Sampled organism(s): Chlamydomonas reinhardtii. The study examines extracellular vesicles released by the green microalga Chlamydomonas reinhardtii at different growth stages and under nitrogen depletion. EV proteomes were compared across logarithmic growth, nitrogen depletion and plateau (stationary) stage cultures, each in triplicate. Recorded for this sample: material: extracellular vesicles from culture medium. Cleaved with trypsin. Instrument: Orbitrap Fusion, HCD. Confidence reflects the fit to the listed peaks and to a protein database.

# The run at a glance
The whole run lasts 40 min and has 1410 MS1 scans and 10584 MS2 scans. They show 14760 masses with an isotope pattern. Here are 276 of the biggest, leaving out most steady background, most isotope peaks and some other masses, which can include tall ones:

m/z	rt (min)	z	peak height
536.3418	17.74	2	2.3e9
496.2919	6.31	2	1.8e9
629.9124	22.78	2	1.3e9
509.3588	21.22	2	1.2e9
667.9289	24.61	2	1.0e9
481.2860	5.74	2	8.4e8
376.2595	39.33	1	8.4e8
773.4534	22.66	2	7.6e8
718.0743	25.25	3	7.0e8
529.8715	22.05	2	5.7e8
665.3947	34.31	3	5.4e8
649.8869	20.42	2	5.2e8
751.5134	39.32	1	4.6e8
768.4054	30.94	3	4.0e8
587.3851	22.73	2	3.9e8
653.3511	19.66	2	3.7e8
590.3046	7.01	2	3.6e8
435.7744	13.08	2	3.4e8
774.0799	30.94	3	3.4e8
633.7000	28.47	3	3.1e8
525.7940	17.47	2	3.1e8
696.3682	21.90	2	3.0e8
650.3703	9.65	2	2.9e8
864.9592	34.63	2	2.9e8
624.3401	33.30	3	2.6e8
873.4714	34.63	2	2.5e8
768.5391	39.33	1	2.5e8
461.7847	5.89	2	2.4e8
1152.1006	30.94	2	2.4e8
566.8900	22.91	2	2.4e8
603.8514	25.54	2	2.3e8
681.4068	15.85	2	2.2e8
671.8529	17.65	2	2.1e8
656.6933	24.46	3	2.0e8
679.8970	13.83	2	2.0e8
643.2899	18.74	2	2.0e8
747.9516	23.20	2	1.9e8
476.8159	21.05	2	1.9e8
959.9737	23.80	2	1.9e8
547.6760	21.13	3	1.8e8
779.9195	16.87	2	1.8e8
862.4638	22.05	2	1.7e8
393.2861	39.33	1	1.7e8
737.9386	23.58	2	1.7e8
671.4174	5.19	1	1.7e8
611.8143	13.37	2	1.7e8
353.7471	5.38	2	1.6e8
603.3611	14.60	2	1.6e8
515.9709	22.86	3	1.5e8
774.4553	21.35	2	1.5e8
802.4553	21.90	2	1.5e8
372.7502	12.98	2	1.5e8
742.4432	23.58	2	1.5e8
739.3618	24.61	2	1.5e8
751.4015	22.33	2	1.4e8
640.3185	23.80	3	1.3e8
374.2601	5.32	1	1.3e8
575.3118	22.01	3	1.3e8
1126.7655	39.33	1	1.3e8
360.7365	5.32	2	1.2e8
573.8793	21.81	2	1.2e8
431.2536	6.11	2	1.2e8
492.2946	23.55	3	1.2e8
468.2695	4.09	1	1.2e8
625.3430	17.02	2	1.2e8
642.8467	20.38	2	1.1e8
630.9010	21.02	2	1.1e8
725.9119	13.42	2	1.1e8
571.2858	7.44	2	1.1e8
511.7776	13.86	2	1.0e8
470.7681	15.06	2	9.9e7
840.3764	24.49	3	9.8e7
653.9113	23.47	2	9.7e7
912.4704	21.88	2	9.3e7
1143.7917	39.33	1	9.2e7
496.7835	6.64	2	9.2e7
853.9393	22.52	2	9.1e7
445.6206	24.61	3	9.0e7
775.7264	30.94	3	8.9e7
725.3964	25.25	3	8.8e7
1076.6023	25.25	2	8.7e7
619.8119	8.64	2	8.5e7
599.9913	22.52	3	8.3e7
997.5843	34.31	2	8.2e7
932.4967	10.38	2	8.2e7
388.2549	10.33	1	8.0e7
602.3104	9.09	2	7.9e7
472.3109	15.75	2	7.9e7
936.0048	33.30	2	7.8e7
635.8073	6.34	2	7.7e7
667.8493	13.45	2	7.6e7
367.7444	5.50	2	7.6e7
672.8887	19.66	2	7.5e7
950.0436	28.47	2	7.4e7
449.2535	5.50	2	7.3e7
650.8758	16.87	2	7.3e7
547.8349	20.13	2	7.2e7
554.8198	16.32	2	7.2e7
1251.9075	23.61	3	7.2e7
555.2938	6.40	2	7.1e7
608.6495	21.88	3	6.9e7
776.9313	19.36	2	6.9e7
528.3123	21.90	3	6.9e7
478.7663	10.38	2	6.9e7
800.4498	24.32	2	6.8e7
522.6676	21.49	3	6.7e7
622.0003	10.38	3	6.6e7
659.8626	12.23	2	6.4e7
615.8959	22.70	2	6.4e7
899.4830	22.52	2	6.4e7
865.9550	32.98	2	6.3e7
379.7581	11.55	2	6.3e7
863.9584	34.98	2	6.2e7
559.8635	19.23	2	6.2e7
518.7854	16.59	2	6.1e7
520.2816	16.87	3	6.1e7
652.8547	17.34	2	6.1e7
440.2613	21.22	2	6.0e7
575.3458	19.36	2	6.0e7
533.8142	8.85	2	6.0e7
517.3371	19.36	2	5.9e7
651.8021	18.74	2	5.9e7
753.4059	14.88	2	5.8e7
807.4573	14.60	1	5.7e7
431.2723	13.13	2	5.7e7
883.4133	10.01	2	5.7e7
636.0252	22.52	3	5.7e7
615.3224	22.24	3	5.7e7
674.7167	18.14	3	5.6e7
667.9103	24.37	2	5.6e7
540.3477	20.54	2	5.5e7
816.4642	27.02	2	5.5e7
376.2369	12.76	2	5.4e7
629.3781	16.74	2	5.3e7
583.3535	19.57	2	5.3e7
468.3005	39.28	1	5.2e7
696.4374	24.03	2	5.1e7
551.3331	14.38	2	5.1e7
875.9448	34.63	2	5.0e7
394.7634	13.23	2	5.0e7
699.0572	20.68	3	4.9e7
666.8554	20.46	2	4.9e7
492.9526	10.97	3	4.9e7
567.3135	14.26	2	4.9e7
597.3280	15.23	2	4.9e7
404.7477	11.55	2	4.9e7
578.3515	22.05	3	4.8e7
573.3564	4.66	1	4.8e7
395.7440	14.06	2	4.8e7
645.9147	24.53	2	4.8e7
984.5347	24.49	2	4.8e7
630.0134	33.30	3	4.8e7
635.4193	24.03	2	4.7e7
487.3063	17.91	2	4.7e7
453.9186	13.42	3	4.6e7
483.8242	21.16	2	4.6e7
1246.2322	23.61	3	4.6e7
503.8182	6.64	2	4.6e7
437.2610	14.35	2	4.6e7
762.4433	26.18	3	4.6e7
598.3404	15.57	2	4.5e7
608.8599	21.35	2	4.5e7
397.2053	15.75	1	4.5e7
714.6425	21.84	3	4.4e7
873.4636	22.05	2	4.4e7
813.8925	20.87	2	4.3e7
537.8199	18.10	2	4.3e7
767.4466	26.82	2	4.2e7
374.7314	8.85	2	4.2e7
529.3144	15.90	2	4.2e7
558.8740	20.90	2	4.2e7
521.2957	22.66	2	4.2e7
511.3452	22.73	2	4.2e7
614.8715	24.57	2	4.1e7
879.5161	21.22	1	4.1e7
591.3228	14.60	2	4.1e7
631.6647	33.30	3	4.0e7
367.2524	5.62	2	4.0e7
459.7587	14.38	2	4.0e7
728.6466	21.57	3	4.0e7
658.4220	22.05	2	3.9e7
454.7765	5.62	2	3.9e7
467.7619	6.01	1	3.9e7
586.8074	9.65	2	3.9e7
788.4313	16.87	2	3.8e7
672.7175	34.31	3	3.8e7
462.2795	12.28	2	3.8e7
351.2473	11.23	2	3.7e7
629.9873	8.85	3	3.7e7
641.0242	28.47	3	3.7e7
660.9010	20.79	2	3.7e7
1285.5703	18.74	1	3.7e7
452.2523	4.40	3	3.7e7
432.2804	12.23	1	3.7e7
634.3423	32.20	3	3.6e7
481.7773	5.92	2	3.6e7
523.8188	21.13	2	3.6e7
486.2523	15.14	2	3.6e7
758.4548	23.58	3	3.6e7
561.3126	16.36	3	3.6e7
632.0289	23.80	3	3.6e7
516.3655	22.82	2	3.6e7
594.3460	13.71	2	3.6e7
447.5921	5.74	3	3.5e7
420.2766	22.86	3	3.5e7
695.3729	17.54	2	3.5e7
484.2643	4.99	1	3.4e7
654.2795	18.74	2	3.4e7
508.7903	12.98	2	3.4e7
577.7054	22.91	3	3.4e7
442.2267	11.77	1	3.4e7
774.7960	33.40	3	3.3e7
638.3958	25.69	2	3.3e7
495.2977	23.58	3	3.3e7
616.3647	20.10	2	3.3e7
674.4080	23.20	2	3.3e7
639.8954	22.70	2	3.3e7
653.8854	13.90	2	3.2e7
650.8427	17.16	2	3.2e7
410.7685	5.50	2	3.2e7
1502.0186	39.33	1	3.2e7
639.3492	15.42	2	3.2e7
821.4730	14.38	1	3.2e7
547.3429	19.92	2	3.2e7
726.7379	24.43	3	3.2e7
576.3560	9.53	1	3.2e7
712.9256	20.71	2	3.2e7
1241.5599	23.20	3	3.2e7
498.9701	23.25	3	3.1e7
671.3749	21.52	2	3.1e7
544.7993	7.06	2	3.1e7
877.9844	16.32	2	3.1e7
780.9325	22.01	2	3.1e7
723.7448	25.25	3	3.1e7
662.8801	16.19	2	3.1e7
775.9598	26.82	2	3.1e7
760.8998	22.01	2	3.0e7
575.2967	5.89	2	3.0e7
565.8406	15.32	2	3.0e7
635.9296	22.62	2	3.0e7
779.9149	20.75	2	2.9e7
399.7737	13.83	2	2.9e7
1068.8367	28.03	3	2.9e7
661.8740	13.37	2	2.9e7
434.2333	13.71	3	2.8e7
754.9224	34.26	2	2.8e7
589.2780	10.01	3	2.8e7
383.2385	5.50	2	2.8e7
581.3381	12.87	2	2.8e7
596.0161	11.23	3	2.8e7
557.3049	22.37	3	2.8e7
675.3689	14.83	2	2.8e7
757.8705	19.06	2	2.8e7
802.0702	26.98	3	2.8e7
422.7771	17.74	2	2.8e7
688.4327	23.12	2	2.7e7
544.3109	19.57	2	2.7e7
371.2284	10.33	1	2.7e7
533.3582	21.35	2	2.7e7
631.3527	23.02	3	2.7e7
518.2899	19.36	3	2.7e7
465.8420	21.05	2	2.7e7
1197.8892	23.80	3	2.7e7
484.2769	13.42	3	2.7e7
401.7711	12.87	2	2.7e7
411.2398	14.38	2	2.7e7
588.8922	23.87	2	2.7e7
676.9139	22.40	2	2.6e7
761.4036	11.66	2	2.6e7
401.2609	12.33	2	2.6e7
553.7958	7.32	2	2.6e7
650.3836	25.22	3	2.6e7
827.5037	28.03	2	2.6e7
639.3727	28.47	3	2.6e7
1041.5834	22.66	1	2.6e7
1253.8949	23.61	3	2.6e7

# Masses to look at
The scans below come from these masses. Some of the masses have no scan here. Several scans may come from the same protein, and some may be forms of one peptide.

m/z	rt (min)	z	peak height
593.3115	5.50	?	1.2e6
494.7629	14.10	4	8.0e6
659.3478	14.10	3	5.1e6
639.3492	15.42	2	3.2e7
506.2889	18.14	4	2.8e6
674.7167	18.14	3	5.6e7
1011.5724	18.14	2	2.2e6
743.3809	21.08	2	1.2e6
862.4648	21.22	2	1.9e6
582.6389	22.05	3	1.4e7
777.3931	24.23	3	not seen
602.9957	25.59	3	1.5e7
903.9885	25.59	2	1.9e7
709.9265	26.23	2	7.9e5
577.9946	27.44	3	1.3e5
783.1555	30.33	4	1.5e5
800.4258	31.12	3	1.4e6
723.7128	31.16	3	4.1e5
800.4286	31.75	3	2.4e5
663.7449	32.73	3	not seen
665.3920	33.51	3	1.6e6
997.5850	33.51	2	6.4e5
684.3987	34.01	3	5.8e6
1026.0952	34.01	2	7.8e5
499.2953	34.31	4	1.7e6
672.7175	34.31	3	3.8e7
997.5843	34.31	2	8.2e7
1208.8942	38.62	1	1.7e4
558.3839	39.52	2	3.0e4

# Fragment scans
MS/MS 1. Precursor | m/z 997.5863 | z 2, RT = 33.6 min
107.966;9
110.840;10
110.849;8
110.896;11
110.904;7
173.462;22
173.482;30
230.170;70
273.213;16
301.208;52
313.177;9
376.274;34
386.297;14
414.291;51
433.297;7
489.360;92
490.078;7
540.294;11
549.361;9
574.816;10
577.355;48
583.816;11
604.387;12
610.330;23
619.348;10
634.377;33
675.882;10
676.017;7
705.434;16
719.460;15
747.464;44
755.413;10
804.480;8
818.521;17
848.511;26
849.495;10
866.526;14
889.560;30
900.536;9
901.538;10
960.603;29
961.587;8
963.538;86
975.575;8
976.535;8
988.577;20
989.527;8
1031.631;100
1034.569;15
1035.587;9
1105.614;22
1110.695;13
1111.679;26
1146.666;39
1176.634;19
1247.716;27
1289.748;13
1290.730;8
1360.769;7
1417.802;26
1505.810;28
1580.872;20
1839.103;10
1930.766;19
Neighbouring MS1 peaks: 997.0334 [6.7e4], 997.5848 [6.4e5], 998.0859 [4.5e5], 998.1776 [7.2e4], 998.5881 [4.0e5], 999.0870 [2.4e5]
Best match: [TMT6plex]-ALYGLTDAAALTDLK[TMT6plex] - secure, 99%
Protein: Flagellar associated protein (CHLRE_02g081050v5, A0A2K3E0J7)
Identified fragments: 376.274 y1 | 489.360 y2 | 604.387 y3 | 705.434 y4 | 818.521 y5 | 889.560 y6 | 960.603 y7 | 1031.631 y8 | 1146.666 y9 | 1247.716 y10 | 1360.769 y11 | 1417.802 y12 | 1580.872 y13 | 301.208 b1 | 414.291 b2 | 577.355 b3 | 634.377 b4 | 747.464 b5 | 848.511 b6 | 963.538 b7 | 1034.569 b8 | 1105.614 b9 | 1176.634 b10 | 1289.748 b11 | 1505.810 b13 | 273.213 a1 | 386.297 a2 | 549.361 a3 | 988.577 parent-H2O^2+ | 230.170 intact tag

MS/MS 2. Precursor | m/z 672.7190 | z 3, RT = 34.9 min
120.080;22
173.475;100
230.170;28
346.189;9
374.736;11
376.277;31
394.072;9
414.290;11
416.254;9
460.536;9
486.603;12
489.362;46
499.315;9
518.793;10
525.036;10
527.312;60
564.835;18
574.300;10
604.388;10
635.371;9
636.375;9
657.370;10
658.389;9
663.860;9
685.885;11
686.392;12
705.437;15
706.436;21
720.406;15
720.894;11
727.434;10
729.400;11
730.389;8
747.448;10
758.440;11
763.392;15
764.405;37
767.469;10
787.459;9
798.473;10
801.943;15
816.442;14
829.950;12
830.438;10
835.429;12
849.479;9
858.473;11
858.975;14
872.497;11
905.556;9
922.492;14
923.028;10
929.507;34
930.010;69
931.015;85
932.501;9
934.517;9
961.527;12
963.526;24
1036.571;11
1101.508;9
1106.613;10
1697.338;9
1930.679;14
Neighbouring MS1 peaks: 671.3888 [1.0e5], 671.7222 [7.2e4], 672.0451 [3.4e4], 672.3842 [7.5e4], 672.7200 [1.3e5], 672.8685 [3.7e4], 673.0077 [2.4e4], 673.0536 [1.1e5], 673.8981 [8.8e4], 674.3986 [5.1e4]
Best match: no peptide assigned

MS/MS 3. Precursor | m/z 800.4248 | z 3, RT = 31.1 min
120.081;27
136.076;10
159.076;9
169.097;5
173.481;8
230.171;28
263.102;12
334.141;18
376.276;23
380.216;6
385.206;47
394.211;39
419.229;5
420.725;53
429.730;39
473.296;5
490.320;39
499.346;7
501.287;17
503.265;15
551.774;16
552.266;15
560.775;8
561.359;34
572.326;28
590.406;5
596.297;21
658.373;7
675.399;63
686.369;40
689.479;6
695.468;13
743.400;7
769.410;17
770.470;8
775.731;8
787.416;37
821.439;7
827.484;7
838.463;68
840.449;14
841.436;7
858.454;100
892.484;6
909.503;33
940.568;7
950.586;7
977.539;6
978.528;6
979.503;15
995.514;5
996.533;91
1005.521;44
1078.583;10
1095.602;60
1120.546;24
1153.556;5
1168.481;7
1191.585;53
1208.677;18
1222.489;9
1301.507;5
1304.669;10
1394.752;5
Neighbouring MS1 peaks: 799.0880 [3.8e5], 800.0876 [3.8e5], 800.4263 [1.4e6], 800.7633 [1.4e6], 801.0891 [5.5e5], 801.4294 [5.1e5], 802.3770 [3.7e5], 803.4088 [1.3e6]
Best match: [TMT6plex]-EAAANTAFN[Deamidated]AIVSAYNANK[TMT6plex] - secure, 99%
Protein: Flagellar associated protein (CHLRE_02g081050v5, A0A2K3E0J7)
Identified fragments: 376.276 y1 | 490.320 y2 | 561.359 y3 | 675.399 y4 | 838.463 y5 | 909.503 y6 | 996.533 y7 | 1095.602 y8 | 1208.677 y9 | 1394.752 y11 | 501.287 b3 | 572.326 b4 | 686.369 b5 | 787.416 b6 | 858.454 b7 | 1005.521 b8 | 1120.546 b9 | 1191.585 b10 | 1304.669 b11 | 658.373 y4-NH3 | 821.439 y5-NH3 | 978.528 y7-H2O | 979.503 y7-NH3 | 1078.583 y8-NH3 | 769.410 b6-H2O | 840.449 b7-H2O | 473.296 a3 | 159.076 int(SA) | 263.102 int(FN[Deamidated]) | 334.141 int(AFN[Deamidated]) | 120.081 imm(F) | 136.076 imm(Y) | 230.171 intact tag

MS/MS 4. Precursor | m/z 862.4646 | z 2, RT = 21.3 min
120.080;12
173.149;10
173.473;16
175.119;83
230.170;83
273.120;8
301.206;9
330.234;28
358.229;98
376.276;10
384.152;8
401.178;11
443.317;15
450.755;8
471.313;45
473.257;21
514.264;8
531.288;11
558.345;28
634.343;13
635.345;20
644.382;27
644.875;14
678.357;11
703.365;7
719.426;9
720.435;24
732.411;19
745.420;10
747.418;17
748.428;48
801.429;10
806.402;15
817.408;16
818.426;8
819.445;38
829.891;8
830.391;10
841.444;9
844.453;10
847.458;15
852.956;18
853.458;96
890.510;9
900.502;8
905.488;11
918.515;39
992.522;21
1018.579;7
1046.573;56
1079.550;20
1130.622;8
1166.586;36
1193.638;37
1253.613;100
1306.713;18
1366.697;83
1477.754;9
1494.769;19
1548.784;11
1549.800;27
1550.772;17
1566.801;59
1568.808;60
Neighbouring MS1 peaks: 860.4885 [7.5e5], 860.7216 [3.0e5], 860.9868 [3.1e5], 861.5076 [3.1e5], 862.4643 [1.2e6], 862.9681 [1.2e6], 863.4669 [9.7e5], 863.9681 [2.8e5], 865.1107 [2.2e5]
Best match: [TMT6plex]-QISSSSVQFLQDR - secure, 99%
Protein: Flagellar associated protein (CHLRE_02g081050v5, A0A2K3E0J7)
Identified fragments: 175.119 y1 | 531.288 y4 | 678.357 y5 | 905.488 y7 | 992.522 y8 | 1079.550 y9 | 1166.586 y10 | 1253.613 y11 | 1366.697 y12 | 358.229 b1 | 471.313 b2 | 558.345 b3 | 732.411 b5 | 819.445 b6 | 918.515 b7 | 1046.573 b8 | 1193.638 b9 | 1306.713 b10 | 1549.800 b12 | 273.120 y2-NH3 | 401.178 y3-NH3 | 514.264 y4-NH3 | 801.429 b6-H2O | 900.502 b7-H2O | 330.234 a1 | 443.317 a2 | 890.510 a7 | 1018.579 a8 | 853.458 parent-H2O^2+ | 120.080 imm(F) | 230.170 intact tag

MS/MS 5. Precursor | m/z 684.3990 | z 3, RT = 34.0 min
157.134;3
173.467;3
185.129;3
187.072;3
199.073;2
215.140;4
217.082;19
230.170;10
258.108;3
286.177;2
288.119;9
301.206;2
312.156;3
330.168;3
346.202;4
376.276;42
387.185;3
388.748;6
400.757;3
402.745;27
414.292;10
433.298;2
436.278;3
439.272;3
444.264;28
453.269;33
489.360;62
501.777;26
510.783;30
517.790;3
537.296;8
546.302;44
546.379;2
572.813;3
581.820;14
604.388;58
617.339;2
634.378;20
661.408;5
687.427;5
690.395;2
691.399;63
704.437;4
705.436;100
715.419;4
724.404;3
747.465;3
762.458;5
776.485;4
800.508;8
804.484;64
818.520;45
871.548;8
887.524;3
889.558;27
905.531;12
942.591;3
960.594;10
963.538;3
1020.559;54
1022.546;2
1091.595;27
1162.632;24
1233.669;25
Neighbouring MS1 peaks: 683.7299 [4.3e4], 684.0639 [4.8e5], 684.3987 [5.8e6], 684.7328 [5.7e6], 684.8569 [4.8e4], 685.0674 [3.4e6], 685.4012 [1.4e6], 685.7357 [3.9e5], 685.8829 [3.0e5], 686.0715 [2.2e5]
Best match: no peptide assigned

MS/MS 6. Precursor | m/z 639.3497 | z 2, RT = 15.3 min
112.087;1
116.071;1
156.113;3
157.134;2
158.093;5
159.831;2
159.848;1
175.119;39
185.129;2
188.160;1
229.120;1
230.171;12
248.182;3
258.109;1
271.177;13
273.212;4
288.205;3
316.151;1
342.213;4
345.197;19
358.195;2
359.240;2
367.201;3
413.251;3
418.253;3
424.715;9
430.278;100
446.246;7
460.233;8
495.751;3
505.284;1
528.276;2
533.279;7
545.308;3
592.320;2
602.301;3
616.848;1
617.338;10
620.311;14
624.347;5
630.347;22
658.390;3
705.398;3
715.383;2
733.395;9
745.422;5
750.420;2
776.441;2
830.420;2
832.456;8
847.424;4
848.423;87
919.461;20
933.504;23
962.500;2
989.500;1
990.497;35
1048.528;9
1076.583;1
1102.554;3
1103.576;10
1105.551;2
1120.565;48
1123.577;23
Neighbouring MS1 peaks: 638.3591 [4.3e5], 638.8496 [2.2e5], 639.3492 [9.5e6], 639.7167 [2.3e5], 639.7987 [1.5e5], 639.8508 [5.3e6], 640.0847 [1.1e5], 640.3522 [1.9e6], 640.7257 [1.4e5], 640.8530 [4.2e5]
Best match: [TMT6plex]-DTSSLDAAIR - secure, 99%
Protein: Fe-assimilating protein 1 (h43, Q9LD42)
Identified fragments: 175.119 y1 | 288.205 y2 | 359.240 y3 | 430.278 y4 | 545.308 y5 | 658.390 y6 | 745.422 y7 | 832.456 y8 | 933.504 y9 | 345.197 b1 | 446.246 b2 | 533.279 b3 | 620.311 b4 | 733.395 b5 | 848.423 b6 | 919.461 b7 | 990.497 b8 | 1103.576 b9 | 158.093 y1-NH3 | 271.177 y2-NH3 | 342.213 y3-NH3 | 413.251 y4-NH3 | 528.276 y5-NH3 | 602.301 b4-H2O | 715.383 b5-H2O | 830.420 b6-H2O | 418.253 a2 | 505.284 a3 | 592.320 a4 | 705.398 a5 | 962.500 a8 | 630.347 parent-H2O^2+ | 157.134 int(AI-CO) | 185.129 int(AI) | 229.120 int(LD) | 258.109 int(DAA) | 316.151 int(SLD) | 112.087 imm(R-NH3) | 230.171 intact tag

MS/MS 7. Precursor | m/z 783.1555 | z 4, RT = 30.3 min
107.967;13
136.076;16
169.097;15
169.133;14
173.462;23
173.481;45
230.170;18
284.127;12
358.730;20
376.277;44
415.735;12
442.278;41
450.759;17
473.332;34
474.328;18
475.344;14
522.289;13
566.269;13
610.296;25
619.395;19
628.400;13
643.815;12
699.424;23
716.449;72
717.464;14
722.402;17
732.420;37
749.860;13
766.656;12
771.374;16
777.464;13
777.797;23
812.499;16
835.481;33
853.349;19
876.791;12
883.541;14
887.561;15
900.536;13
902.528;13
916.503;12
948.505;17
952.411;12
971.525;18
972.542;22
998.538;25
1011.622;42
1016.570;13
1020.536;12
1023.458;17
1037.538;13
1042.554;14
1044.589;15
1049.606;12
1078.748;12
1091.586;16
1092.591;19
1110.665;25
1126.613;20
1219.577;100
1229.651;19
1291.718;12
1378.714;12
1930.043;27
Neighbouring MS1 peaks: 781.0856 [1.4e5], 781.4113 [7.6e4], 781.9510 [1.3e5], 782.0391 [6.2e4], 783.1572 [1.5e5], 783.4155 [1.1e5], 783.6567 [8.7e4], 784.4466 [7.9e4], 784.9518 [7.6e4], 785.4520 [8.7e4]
Best match: [TMT6plex]-ETYVLYQC[Carbamidomethyl]GTAAPNPADYGLPAATK[TMT6plex] - probable, 90%
Protein: Flagellar associated protein (CHLRE_02g081050v5, A0A2K3E0J7)
Identified fragments: 376.277 y1 | 619.395 y4 | 716.449 y5 | 358.730 y5^2+ | 1049.606 y8 | 722.402 b4 | 835.481 b5 | 998.538 b6 | 1126.613 b7 | 699.424 y5-NH3 | 812.499 y6-NH3 | 284.127 int(PAD) | 136.076 imm(Y) | 230.170 intact tag

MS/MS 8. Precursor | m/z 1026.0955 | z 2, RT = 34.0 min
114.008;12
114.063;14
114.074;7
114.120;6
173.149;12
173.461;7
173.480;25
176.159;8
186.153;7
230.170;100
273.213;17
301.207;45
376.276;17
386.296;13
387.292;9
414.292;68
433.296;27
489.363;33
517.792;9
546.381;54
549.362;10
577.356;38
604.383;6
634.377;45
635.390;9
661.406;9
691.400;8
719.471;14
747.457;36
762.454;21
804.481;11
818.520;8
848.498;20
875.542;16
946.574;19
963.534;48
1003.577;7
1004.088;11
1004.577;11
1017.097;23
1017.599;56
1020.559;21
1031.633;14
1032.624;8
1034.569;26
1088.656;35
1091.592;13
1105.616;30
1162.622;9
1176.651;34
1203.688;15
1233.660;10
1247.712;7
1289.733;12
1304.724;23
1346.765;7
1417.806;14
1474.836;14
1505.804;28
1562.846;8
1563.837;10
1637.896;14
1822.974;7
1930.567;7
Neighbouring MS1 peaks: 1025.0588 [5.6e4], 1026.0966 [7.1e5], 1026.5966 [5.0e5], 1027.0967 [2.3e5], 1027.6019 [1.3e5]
Best match: [TMT6plex]-ALYGLTDAAALTD[Carbamidomethyl]LK[TMT6plex] - outside chance, 35%
Protein: Flagellar associated protein (CHLRE_02g081050v5, A0A2K3E0J7), if the peptide is right
Identified fragments: 376.276 y1 | 489.363 y2 | 661.406 y3 | 762.454 y4 | 875.542 y5 | 946.574 y6 | 1017.599 y7 | 1088.656 y8 | 1203.688 y9 | 1304.724 y10 | 1417.806 y11 | 1474.836 y12 | 1637.896 y13 | 301.207 b1 | 414.292 b2 | 577.356 b3 | 634.377 b4 | 747.457 b5 | 848.498 b6 | 963.534 b7 | 1034.569 b8 | 1105.616 b9 | 1176.651 b10 | 1289.733 b11 | 1562.846 b13 | 273.213 a1 | 386.296 a2 | 549.362 a3 | 719.471 a5 | 1017.097 parent-H2O^2+ | 230.170 intact tag | 1563.837 b13 isotope

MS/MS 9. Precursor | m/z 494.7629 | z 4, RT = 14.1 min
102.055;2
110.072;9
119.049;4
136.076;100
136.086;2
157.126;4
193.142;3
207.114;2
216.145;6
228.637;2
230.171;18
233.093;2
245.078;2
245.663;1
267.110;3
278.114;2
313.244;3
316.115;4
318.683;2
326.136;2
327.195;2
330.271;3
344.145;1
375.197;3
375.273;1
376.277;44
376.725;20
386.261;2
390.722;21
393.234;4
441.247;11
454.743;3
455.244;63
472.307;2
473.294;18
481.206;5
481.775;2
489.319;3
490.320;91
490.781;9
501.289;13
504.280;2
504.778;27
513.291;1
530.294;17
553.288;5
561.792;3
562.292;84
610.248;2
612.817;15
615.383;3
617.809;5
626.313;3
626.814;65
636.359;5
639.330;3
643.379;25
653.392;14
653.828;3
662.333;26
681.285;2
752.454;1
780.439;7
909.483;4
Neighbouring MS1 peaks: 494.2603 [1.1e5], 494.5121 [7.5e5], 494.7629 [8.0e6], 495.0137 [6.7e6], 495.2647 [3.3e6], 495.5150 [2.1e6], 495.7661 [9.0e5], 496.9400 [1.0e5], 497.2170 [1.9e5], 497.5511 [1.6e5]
Best match: [TMT6plex]-YHLHEVDEAYNK[TMT6plex] - secure, 99%
Protein: Fe-assimilating protein 1 (h43, Q9LD42)
Identified fragments: 376.277 y1 | 490.320 y2 | 245.663 y2^2+ | 327.195 y3^2+ | 393.234 b1 | 530.294 b2 | 643.379 b3 | 780.439 b4 | 390.722 b4^2+ | 909.483 b5 | 455.244 b5^2+ | 504.778 b6^2+ | 562.292 b7^2+ | 375.197 b7^3+ | 626.814 b8^2+ | 662.333 b9^2+ | 472.307 y2-H2O | 473.294 y2-NH3 | 636.359 y3-NH3 | 318.683 y3-NH3^2+ | 553.288 b7-H2O^2+ | 617.809 b8-H2O^2+ | 615.383 a3 | 245.078 int(DE) | 267.110 int(HE) | 278.114 int(YN) | 316.115 int(DEA) | 326.136 int(EVD-H2O) | 344.145 int(EVD) | 481.206 int(HEVD) | 102.055 imm(E) | 110.072 imm(H) | 136.076 imm(Y) | 230.171 intact tag

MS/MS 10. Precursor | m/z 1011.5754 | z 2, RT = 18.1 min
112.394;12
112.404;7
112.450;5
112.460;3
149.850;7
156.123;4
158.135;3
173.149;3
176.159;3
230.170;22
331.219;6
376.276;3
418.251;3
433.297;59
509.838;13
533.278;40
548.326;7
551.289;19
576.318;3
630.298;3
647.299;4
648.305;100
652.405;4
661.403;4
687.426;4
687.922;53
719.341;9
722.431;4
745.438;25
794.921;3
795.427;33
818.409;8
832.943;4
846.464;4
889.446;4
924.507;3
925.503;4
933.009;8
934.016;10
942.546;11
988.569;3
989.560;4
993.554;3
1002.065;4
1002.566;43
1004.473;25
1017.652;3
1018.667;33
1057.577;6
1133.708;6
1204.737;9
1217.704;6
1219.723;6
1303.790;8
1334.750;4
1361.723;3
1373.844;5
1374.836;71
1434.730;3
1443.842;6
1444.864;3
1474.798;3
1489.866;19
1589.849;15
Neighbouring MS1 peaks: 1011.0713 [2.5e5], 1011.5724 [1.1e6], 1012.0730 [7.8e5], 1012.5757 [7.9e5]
Best match: [TMT6plex]-TSDN[Deamidated]AVADK[TMT6plex]IDGK[TMT6plex] - secure, 99%
Protein: Flagellar associated protein (CHLRE_02g081050v5, A0A2K3E0J7)
Identified fragments: 376.276 y1 | 433.297 y2 | 548.326 y3 | 661.403 y4 | 1018.667 y5 | 1204.737 y7 | 1303.790 y8 | 652.405 y8^2+ | 1374.836 y9 | 687.922 y9^2+ | 1489.866 y10 | 745.438 y10^2+ | 846.464 y12^2+ | 331.219 b1 | 418.251 b2 | 533.278 b3 | 648.305 b4 | 719.341 b5 | 818.409 b6 | 889.446 b7 | 1004.473 b8 | 1361.723 b9 | 1589.849 b11 | 795.427 b11^2+ | 630.298 b4-H2O | 1002.566 parent-H2O^2+ | 230.170 intact tag

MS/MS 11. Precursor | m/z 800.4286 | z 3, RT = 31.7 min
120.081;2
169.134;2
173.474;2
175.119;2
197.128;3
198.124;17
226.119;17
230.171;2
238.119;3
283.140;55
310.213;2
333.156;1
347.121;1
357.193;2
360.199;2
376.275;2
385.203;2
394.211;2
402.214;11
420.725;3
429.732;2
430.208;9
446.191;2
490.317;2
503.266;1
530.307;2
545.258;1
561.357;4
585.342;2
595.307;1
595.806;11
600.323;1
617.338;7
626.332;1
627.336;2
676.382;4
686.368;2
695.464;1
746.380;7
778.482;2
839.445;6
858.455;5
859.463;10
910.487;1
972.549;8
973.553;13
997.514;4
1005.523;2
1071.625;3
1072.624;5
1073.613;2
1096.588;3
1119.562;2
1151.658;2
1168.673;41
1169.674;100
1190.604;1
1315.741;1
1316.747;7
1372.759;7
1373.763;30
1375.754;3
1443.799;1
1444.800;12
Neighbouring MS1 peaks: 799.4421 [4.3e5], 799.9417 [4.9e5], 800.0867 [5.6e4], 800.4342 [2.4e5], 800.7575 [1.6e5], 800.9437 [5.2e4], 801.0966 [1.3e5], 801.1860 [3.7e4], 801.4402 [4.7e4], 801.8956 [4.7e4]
The same precursor as scan 3. A modification may sit on another residue here, which would move the fragments between the two sites. Recurring here: scan 3's b5, b7, b8, y1, y2 and y3.
Best match: [TMT6plex]-EAAANTAFNAIVSAYN[Deamidated]ANK[TMT6plex] - probable, 90%
Protein: Flagellar associated protein (CHLRE_02g081050v5, A0A2K3E0J7)
Identified fragments: 376.275 y1 | 490.317 y2 | 561.357 y3 | 676.382 y4 | 839.445 y5 | 910.487 y6 | 997.514 y7 | 1096.588 y8 | 686.368 b5 | 858.455 b7 | 1005.523 b8 | 1119.562 b9 | 1190.604 b10 | 120.081 imm(F) | 230.171 intact tag

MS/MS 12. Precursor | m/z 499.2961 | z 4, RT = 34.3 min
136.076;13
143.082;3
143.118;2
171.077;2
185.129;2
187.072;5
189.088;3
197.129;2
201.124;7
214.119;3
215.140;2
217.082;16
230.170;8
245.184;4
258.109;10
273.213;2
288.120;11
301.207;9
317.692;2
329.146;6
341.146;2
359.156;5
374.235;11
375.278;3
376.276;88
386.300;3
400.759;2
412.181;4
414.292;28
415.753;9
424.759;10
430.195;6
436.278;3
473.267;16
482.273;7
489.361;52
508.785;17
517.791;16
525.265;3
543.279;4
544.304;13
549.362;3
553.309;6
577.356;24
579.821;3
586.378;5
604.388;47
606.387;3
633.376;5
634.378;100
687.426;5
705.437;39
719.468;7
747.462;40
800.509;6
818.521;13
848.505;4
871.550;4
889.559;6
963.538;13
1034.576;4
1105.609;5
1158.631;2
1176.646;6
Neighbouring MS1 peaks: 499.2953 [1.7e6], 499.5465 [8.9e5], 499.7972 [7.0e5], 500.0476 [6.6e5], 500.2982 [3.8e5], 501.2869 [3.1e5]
The same neutral mass as scan 1, in a different charge state. The peaks in common include that scan's b9, b10, y1, y2, y3, y4, y5 and y6.
Best match: [TMT6plex]-ALYGLTDAAALTDLK[TMT6plex] - secure, 99%
Protein: Flagellar associated protein (CHLRE_02g081050v5, A0A2K3E0J7)
Identified fragments: 376.276 y1 | 489.361 y2 | 245.184 y2^2+ | 604.388 y3 | 705.437 y4 | 818.521 y5 | 889.559 y6 | 301.207 b1 | 414.292 b2 | 577.356 b3 | 634.378 b4 | 747.462 b5 | 848.505 b6 | 963.538 b7 | 1034.576 b8 | 1105.609 b9 | 1176.646 b10 | 586.378 y3-H2O | 687.426 y4-H2O | 800.509 y5-H2O | 400.759 y5-H2O^2+ | 871.550 y6-H2O | 436.278 y6-H2O^2+ | 1158.631 b10-H2O | 273.213 a1 | 386.300 a2 | 549.362 a3 | 606.387 a4 | 719.468 a5 | 143.082 int(AA) | 185.129 int(AL) | 187.072 int(DA) | 189.088 int(TD-CO) | 197.129 int(LT-H2O) | 214.119 int(AAA) | 215.140 int(LT) | 217.082 int(TD) | 258.109 int(DAA) | 288.120 int(TDA) | 329.146 int(DAAA) | 359.156 int(TDAA) | 136.076 imm(Y) | 230.170 intact tag

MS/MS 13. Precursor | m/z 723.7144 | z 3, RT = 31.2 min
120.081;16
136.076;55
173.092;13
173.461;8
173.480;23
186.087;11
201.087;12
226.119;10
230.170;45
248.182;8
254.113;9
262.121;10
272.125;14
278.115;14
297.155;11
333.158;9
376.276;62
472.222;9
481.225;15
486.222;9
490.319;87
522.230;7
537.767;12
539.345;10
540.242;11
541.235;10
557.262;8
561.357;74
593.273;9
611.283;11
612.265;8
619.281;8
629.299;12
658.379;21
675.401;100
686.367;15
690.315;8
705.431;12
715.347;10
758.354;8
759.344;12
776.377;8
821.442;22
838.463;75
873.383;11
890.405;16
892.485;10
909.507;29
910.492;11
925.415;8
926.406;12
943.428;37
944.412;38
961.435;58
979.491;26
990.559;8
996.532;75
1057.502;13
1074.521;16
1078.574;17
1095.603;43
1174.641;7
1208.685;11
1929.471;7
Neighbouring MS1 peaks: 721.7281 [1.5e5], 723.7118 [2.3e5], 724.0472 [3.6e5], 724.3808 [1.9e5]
Relative to scan 3, this peptide measures about 230.13 Da lighter. Shared peaks include that scan's y2, y3, y4, y5, y6, y7, y8 and y9. Moved by the same mass: scan 3's b9 to 890.405, b10 to 961.435, b11 to 1074.521.
Best match: EAAANTAFNAIVSAYNANK[TMT6plex] - probable, 90%
Protein: Flagellar associated protein (CHLRE_02g081050v5, A0A2K3E0J7)
Identified fragments: 376.276 y1 | 490.319 y2 | 561.357 y3 | 675.401 y4 | 838.463 y5 | 909.507 y6 | 996.532 y7 | 1095.603 y8 | 1208.685 y9 | 201.087 b2 | 272.125 b3 | 890.405 b9 | 961.435 b10 | 1074.521 b11 | 658.379 y4-NH3 | 821.442 y5-NH3 | 1078.574 y8-NH3 | 254.113 b3-H2O | 540.242 b6-H2O | 611.283 b7-H2O | 612.265 b7-NH3 | 758.354 b8-H2O | 873.383 b9-NH3 | 943.428 b10-H2O | 944.412 b10-NH3 | 1057.502 b11-NH3 | 173.092 a2 | 186.087 int(AN) | 262.121 int(FN) | 278.115 int(YN) | 333.158 int(AFN) | 120.081 imm(F) | 136.076 imm(Y) | 230.170 intact tag

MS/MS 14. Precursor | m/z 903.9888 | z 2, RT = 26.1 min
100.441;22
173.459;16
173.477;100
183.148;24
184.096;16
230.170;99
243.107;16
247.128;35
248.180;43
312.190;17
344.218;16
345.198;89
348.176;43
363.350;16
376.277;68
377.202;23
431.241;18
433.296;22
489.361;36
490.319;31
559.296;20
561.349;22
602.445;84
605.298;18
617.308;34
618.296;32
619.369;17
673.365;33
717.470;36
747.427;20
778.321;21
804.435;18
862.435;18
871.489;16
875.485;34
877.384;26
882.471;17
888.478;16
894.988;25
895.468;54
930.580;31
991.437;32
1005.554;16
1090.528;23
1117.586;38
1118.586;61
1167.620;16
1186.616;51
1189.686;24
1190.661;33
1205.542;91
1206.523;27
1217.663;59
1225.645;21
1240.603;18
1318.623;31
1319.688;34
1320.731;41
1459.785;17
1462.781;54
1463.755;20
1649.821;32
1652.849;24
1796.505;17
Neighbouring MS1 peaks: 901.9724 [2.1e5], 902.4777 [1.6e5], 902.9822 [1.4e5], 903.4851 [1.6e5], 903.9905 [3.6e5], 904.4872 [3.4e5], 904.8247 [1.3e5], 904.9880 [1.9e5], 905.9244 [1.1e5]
Best match: [TMT6plex]-N[Deamidated]SADC[Carbamidomethyl]VNVDLLK[TMT6plex] - probable, 95%
Protein: Flagellar associated protein (CHLRE_02g081050v5, A0A2K3E0J7)
Identified fragments: 376.277 y1 | 489.361 y2 | 602.445 y3 | 717.470 y4 | 930.580 y6 | 1189.686 y8 | 1462.781 y11 | 345.198 b1 | 618.296 b4 | 778.321 b5 | 877.384 b6 | 991.437 b7 | 1205.542 b9 | 1318.623 b10 | 894.988 parent-H2O^2+ | 895.468 parent-NH3^2+ | 230.170 intact tag

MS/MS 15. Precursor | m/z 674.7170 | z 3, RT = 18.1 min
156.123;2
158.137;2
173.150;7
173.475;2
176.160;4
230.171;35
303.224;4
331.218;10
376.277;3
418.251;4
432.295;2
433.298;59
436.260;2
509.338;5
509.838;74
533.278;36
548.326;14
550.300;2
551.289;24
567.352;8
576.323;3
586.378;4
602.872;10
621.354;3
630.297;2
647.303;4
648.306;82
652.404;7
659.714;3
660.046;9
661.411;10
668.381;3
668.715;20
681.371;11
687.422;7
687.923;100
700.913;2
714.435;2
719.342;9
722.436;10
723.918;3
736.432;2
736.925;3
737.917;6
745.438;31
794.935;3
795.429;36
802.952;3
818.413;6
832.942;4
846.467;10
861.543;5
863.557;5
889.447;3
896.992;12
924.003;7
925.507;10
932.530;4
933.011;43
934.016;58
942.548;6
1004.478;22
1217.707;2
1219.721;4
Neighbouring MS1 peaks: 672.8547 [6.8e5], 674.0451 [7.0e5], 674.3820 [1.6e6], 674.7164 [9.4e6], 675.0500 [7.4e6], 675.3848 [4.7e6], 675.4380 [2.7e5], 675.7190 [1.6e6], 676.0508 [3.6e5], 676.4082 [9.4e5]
The same neutral mass as scan 10, at another charge and at about the same time. Shared peaks include scan 10's y1, y2, y3, y4, y8^2+, y9^2+, y10^2+ and y12^2+.
Best match: [TMT6plex]-TSDN[Deamidated]AVADK[TMT6plex]IDGK[TMT6plex] - secure, 99%
Protein: Flagellar associated protein (CHLRE_02g081050v5, A0A2K3E0J7)
Identified fragments: 376.277 y1 | 433.298 y2 | 548.326 y3 | 661.411 y4 | 509.838 y5^2+ | 567.352 y6^2+ | 602.872 y7^2+ | 652.404 y8^2+ | 687.923 y9^2+ | 745.438 y10^2+ | 802.952 y11^2+ | 846.467 y12^2+ | 331.218 b1 | 418.251 b2 | 533.278 b3 | 648.306 b4 | 719.342 b5 | 818.413 b6 | 889.447 b7 | 1004.478 b8 | 681.371 b9^2+ | 737.917 b10^2+ | 795.429 b11^2+ | 736.432 y10-H2O^2+ | 736.925 y10-NH3^2+ | 630.297 b4-H2O | 303.224 a1 | 668.715 parent-H2O^3+ | 586.378 int(DK[TMT6plex]I) | 230.171 intact tag

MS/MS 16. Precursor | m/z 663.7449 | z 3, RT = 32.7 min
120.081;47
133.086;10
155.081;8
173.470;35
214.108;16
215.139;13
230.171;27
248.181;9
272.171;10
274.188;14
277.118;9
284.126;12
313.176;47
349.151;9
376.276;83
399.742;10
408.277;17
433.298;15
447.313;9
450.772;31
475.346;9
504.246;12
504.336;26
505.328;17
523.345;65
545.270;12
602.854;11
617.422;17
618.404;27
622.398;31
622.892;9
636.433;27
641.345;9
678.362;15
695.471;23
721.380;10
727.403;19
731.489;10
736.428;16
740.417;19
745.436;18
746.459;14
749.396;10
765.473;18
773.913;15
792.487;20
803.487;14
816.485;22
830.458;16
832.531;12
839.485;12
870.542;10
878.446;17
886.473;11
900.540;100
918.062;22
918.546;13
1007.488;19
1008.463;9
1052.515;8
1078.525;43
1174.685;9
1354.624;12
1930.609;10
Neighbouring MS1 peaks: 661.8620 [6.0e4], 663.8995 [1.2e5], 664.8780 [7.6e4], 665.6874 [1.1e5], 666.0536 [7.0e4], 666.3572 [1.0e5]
Best match: [TMT6plex]-K[TMT6plex]LDSLLDELQK[TMT6plex] - secure, 98%
Protein: EF-hand domain-containing protein (CHLRE_01g016300v5, A0A2K3E5V6)
Identified fragments: 376.276 y1 | 504.336 y2 | 617.422 y3 | 746.459 y4 | 1174.685 y8 | 408.277 b3^2+ | 622.398 b7^2+ | 230.171 intact tag

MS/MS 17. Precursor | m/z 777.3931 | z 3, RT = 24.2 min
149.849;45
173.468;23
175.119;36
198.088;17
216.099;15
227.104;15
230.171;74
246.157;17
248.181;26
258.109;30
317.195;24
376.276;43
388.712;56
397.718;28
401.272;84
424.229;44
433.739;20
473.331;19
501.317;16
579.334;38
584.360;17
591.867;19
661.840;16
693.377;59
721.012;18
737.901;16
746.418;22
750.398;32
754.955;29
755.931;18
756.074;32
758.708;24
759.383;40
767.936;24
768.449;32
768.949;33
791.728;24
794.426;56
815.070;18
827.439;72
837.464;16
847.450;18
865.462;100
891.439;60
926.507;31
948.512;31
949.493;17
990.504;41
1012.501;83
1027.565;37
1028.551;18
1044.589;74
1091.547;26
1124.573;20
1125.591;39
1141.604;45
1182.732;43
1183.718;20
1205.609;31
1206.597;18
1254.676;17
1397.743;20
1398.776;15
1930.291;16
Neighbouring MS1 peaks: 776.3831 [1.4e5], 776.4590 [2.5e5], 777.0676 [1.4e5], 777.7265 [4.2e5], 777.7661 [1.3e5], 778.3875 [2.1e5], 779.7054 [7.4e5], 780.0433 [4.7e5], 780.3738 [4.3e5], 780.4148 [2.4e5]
Best match: [TMT6plex]-SYVNTAM[Oxidation]INTVNEM[Oxidation]LAAAR - secure, 99%
Protein: Fe-assimilating protein 1 (h43, Q9LD42)
Identified fragments: 175.119 y1 | 246.157 y2 | 317.195 y3 | 501.317 y5 | 891.439 y8 | 990.504 y9 | 1091.547 y10 | 1205.609 y11 | 579.334 b3 | 693.377 b4 | 794.426 b5 | 865.462 b6 | 1012.501 b7 | 1125.591 b8 | 759.383 y7-H2O | 827.439 y8-CH4SO | 926.507 y9-CH4SO | 1141.604 y11-CH4SO | 1254.676 y12-CH4SO | 847.450 b6-H2O | 837.464 a6 | 230.171 intact tag

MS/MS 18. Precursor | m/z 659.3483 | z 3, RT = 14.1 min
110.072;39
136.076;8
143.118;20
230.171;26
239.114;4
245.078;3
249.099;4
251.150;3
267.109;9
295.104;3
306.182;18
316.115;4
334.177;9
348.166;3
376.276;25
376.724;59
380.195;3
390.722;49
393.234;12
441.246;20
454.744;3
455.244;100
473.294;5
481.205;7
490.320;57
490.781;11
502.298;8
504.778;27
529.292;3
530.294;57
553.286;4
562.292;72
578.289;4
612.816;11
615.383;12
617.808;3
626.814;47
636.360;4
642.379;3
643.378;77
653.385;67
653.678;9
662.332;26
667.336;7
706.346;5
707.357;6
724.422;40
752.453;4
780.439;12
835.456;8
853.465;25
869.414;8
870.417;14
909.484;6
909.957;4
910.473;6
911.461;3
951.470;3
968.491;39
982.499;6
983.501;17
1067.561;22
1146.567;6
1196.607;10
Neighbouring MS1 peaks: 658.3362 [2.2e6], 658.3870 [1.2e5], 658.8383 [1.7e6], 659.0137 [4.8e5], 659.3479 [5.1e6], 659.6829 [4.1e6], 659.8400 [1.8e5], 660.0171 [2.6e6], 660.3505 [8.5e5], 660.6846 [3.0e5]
Same neutral mass as scan 9, in a different charge state and at about the same time. Recurring here: that scan's b5, b5^2+, b6^2+, b7^2+, b8^2+, b9^2+, y1 and y2.
Best match: [TMT6plex]-YHLHEVDEAYNK[TMT6plex] - secure, 99%
Protein: Fe-assimilating protein 1 (h43, Q9LD42)
Identified fragments: 376.276 y1 | 490.320 y2 | 653.385 y3 | 724.422 y4 | 853.465 y5 | 968.491 y6 | 1067.561 y7 | 1196.607 y8 | 667.336 y9^2+ | 393.234 b1 | 530.294 b2 | 643.378 b3 | 780.439 b4 | 390.722 b4^2+ | 909.484 b5 | 455.244 b5^2+ | 504.778 b6^2+ | 562.292 b7^2+ | 626.814 b8^2+ | 662.332 b9^2+ | 473.294 y2-NH3 | 636.360 y3-NH3 | 835.456 y5-H2O | 951.470 y6-NH3 | 553.286 b7-H2O^2+ | 617.808 b8-H2O^2+ | 502.298 a2 | 615.383 a3 | 653.678 parent-NH3^3+ | 239.114 int(HE-CO) | 245.078 int(DE) | 249.099 int(HE-H2O) | 251.150 int(HL) | 267.109 int(HE) | 316.115 int(DEA) | 380.195 int(LHE) | 481.205 int(HEVD) | 110.072 imm(H) | 136.076 imm(Y) | 230.171 intact tag

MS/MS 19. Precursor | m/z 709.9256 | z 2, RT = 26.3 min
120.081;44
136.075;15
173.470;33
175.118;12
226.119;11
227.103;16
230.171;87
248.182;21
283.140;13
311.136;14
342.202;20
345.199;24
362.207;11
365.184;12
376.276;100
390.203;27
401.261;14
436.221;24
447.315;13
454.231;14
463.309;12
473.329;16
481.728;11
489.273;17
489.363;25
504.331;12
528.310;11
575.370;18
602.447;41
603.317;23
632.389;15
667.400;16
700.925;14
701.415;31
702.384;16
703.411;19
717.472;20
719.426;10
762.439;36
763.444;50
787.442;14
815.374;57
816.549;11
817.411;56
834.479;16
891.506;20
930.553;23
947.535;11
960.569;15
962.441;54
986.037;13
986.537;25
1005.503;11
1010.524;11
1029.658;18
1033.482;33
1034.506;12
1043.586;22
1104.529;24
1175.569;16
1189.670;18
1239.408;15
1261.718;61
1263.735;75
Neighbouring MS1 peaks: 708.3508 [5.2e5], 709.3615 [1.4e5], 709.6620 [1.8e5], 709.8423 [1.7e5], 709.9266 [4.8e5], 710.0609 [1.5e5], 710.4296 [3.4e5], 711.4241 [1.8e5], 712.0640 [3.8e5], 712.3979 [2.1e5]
Relative to scan 14, the neutral mass is about 388.13 Da lighter. Recurring here: scan 14's y1, y2, y3 and y4. Shifted by that mass: that scan's b5 to 390.203 (b1 here), b7 to 603.317 (b3 here), b9 to 817.411 (b5 here).
Best match: [TMT6plex]-C[Carbamidomethyl]VNVDLLK[TMT6plex] - secure, 99%
Protein: Flagellar associated protein (CHLRE_02g081050v5, A0A2K3E0J7)
Identified fragments: 376.276 y1 | 489.363 y2 | 602.447 y3 | 717.472 y4 | 816.549 y5 | 1029.658 y7 | 390.203 b1 | 489.273 b2 | 603.317 b3 | 702.384 b4 | 817.411 b5 | 1043.586 b7 | 362.207 a1 | 700.925 parent-H2O^2+ | 701.415 parent-NH3^2+ | 342.202 int(DLL) | 230.171 intact tag

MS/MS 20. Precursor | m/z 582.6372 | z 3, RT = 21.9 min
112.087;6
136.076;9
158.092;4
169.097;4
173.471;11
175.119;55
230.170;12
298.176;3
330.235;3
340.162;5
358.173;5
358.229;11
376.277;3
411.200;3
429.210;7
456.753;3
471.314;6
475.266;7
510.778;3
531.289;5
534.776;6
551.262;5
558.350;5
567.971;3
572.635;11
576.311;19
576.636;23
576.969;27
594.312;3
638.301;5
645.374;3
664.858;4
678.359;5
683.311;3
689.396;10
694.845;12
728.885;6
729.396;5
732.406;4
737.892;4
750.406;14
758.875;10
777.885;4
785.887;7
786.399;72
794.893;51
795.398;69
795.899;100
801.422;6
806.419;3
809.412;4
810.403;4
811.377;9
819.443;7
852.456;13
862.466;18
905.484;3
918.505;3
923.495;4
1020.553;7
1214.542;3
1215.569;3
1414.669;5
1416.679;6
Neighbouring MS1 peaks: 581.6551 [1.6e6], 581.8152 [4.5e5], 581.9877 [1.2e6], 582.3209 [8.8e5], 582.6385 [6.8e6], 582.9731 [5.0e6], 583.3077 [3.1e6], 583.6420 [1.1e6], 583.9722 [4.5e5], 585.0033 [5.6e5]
Best match: none found

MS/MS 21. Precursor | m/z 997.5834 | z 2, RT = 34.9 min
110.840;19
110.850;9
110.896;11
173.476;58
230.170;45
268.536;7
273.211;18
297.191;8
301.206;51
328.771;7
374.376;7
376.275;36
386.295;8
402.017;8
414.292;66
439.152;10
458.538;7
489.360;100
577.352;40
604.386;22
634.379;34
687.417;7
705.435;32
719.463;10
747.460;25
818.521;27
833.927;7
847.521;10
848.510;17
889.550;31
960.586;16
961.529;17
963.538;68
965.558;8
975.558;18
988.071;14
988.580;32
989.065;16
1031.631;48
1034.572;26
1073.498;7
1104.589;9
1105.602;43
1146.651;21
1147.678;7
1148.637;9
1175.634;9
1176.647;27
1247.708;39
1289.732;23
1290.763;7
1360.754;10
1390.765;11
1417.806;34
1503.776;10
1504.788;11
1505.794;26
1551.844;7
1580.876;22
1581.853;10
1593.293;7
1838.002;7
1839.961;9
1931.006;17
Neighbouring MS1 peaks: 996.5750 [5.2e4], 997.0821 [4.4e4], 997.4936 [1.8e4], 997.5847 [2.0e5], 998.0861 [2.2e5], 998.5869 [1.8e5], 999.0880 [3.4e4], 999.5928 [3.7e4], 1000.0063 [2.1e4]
Same neutral mass as scan 12, at another charge. The peaks in common include that scan's b9, b10, y1, y2, y3, y4, y5 and y6.
Best match: [TMT6plex]-ALYGLTDAAALTDLK[TMT6plex] - secure, 99%
Protein: Flagellar associated protein (CHLRE_02g081050v5, A0A2K3E0J7)
Identified fragments: 376.275 y1 | 489.360 y2 | 604.386 y3 | 705.435 y4 | 818.521 y5 | 889.550 y6 | 960.586 y7 | 1031.631 y8 | 1146.651 y9 | 1247.708 y10 | 1417.806 y12 | 1580.876 y13 | 301.206 b1 | 414.292 b2 | 577.352 b3 | 634.379 b4 | 747.460 b5 | 848.510 b6 | 963.538 b7 | 1034.572 b8 | 1105.602 b9 | 1176.647 b10 | 1289.732 b11 | 1390.765 b12 | 1505.794 b13 | 687.417 y4-H2O | 273.211 a1 | 386.295 a2 | 719.463 a5 | 988.580 parent-H2O^2+ | 989.065 parent-NH3^2+ | 230.170 intact tag

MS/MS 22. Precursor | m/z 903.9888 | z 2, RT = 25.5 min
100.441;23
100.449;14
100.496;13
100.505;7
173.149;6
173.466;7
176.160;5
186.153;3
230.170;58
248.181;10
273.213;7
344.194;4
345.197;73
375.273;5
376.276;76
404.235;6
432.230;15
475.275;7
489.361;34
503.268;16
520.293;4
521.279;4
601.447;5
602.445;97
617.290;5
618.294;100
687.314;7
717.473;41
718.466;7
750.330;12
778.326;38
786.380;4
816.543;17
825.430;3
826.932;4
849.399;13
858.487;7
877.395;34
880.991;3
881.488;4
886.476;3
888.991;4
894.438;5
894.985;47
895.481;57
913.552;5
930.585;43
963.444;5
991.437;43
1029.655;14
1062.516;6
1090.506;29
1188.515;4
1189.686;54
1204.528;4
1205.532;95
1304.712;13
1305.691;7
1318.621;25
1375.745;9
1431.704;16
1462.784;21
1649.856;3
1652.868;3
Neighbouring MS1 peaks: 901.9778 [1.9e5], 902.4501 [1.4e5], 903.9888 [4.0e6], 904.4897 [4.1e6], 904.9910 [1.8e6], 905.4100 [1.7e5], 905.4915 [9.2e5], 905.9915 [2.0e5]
The same precursor as scan 14. Shared peaks include scan 14's b10, y1, y2, y3, y4, y6, y8 and y11.
Best match: [TMT6plex]-N[Deamidated]SADC[Carbamidomethyl]VNVDLLK[TMT6plex] - secure, 99%
Protein: Flagellar associated protein (CHLRE_02g081050v5, A0A2K3E0J7)
Identified fragments: 376.276 y1 | 489.361 y2 | 602.445 y3 | 717.473 y4 | 816.543 y5 | 930.585 y6 | 1029.655 y7 | 1189.686 y8 | 1304.712 y9 | 1375.745 y10 | 1462.784 y11 | 345.197 b1 | 432.230 b2 | 503.268 b3 | 618.294 b4 | 778.326 b5 | 877.395 b6 | 991.437 b7 | 1090.506 b8 | 1205.532 b9 | 1318.621 b10 | 1431.704 b11 | 913.552 y6-NH3 | 1188.515 b9-NH3 | 404.235 a2 | 475.275 a3 | 750.330 a5 | 849.399 a6 | 963.444 a7 | 1062.516 a8 | 894.985 parent-H2O^2+ | 895.481 parent-NH3^2+ | 230.170 intact tag

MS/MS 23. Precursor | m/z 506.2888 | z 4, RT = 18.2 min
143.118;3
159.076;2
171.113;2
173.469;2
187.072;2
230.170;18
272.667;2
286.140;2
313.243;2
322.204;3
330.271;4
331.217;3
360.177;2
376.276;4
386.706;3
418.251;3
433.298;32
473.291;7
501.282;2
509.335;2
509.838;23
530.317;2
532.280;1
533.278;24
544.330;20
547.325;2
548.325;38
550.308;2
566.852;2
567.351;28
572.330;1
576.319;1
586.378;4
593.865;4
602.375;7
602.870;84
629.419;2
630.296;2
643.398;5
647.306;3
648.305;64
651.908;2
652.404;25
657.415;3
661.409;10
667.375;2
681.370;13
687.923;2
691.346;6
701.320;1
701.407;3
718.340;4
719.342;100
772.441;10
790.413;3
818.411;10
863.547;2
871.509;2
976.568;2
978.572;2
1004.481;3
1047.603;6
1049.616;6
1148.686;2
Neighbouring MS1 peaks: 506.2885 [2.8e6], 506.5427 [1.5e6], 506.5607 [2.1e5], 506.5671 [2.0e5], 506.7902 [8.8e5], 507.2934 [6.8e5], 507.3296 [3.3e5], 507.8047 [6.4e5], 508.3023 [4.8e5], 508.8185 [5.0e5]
Same neutral mass as scan 15, in a different charge state and at about the same time. Shared peaks include that scan's y2, y3, y4, y5^2+, y6^2+, y7^2+, y8^2+ and y9^2+.
Best match: [TMT6plex]-TSDN[Deamidated]AVADK[TMT6plex]IDGK[TMT6plex] - secure, 99%
Protein: Flagellar associated protein (CHLRE_02g081050v5, A0A2K3E0J7)
Identified fragments: 376.276 y1 | 433.298 y2 | 548.325 y3 | 661.409 y4 | 509.838 y5^2+ | 567.351 y6^2+ | 602.870 y7^2+ | 652.404 y8^2+ | 687.923 y9^2+ | 331.217 b1 | 418.251 b2 | 533.278 b3 | 648.305 b4 | 719.342 b5 | 818.411 b6 | 1004.481 b8 | 681.370 b9^2+ | 530.317 y3-H2O | 643.398 y4-H2O | 322.204 y4-H2O^2+ | 593.865 y7-H2O^2+ | 630.296 b4-H2O | 691.346 a5 | 790.413 a6 | 143.118 int(AV-CO) | 159.076 int(N[Deamidated]A-CO) | 171.113 int(AV) | 187.072 int(N[Deamidated]A) | 286.140 int(N[Deamidated]AV) | 473.291 int(DK[TMT6plex]) | 544.330 int(ADK[TMT6plex]) | 586.378 int(DK[TMT6plex]I) | 657.415 int(ADK[TMT6plex]I) | 701.407 int(DK[TMT6plex]ID) | 230.170 intact tag

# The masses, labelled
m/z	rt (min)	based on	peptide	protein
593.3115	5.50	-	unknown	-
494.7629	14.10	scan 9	[TMT6plex]-YHLHEVDEAYNK[TMT6plex]	h43
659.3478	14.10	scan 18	[TMT6plex]-YHLHEVDEAYNK[TMT6plex]	h43
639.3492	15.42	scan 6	[TMT6plex]-DTSSLDAAIR	h43
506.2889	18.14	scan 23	[TMT6plex]-TSDN[Deamidated]AVADK[TMT6plex]IDGK[TMT6plex]	Flagellar associated protein (A0A2K3E0J7)
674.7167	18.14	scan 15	[TMT6plex]-TSDN[Deamidated]AVADK[TMT6plex]IDGK[TMT6plex]	Flagellar associated protein (A0A2K3E0J7)
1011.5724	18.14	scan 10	[TMT6plex]-TSDN[Deamidated]AVADK[TMT6plex]IDGK[TMT6plex]	Flagellar associated protein (A0A2K3E0J7)
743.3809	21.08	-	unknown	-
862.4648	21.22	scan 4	[TMT6plex]-QISSSSVQFLQDR	Flagellar associated protein (A0A2K3E0J7)
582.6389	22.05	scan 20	unknown	-
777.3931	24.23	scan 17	[TMT6plex]-SYVNTAM[Oxidation]INTVNEM[Oxidation]LAAAR	h43
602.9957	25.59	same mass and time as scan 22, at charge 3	[TMT6plex]-N[Deamidated]SADC[Carbamidomethyl]VNVDLLK[TMT6plex]	Flagellar associated protein (A0A2K3E0J7)
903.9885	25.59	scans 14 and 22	[TMT6plex]-N[Deamidated]SADC[Carbamidomethyl]VNVDLLK[TMT6plex]	Flagellar associated protein (A0A2K3E0J7)
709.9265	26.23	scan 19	[TMT6plex]-C[Carbamidomethyl]VNVDLLK[TMT6plex]	Flagellar associated protein (A0A2K3E0J7)
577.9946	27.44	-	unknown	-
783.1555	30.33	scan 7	[TMT6plex]-ETYVLYQC[Carbamidomethyl]GTAAPNPADYGLPAATK[TMT6plex]	Flagellar associated protein (A0A2K3E0J7)
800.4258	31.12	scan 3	[TMT6plex]-EAAANTAFN[Deamidated]AIVSAYNANK[TMT6plex]	Flagellar associated protein (A0A2K3E0J7)
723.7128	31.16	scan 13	EAAANTAFNAIVSAYNANK[TMT6plex]	Flagellar associated protein (A0A2K3E0J7)
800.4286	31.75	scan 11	[TMT6plex]-EAAANTAFNAIVSAYN[Deamidated]ANK[TMT6plex]	Flagellar associated protein (A0A2K3E0J7)
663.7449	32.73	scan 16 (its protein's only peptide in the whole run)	[TMT6plex]-K[TMT6plex]LDSLLDELQK[TMT6plex]	EF-hand domain-containing protein (A0A2K3E5V6) (rests on one peptide)
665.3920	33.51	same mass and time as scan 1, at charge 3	[TMT6plex]-ALYGLTDAAALTDLK[TMT6plex]	Flagellar associated protein (A0A2K3E0J7)
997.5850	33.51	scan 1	[TMT6plex]-ALYGLTDAAALTDLK[TMT6plex]	Flagellar associated protein (A0A2K3E0J7)
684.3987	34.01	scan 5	unknown	-
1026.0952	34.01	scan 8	[TMT6plex]-ALYGLTDAAALTD[Carbamidomethyl]LK[TMT6plex] (only a guess)	Flagellar associated protein (A0A2K3E0J7), if the peptide is right
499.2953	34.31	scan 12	[TMT6plex]-ALYGLTDAAALTDLK[TMT6plex]	Flagellar associated protein (A0A2K3E0J7)
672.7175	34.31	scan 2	unknown	-
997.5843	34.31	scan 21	[TMT6plex]-ALYGLTDAAALTDLK[TMT6plex]	Flagellar associated protein (A0A2K3E0J7)
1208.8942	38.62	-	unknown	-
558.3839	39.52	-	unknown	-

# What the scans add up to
- Scans 1, 3, 4, 7, 10, 11, 12, 13, 14, 15, 19, 21, 22 and 23: 7 peptides of Flagellar associated protein (CHLRE_02g081050v5, A0A2K3E0J7). These scans cover residues 25-36, 48-60, 89-113, 165-177, 218-236 and 358-372 of its 529 residues. Scan 8 may belong here too.
- Scans 6, 9, 17 and 18: 3 peptides of Fe-assimilating protein 1 (h43, Q9LD42). These scans cover residues 105-114, 136-147 and 210-228 of its 362 residues.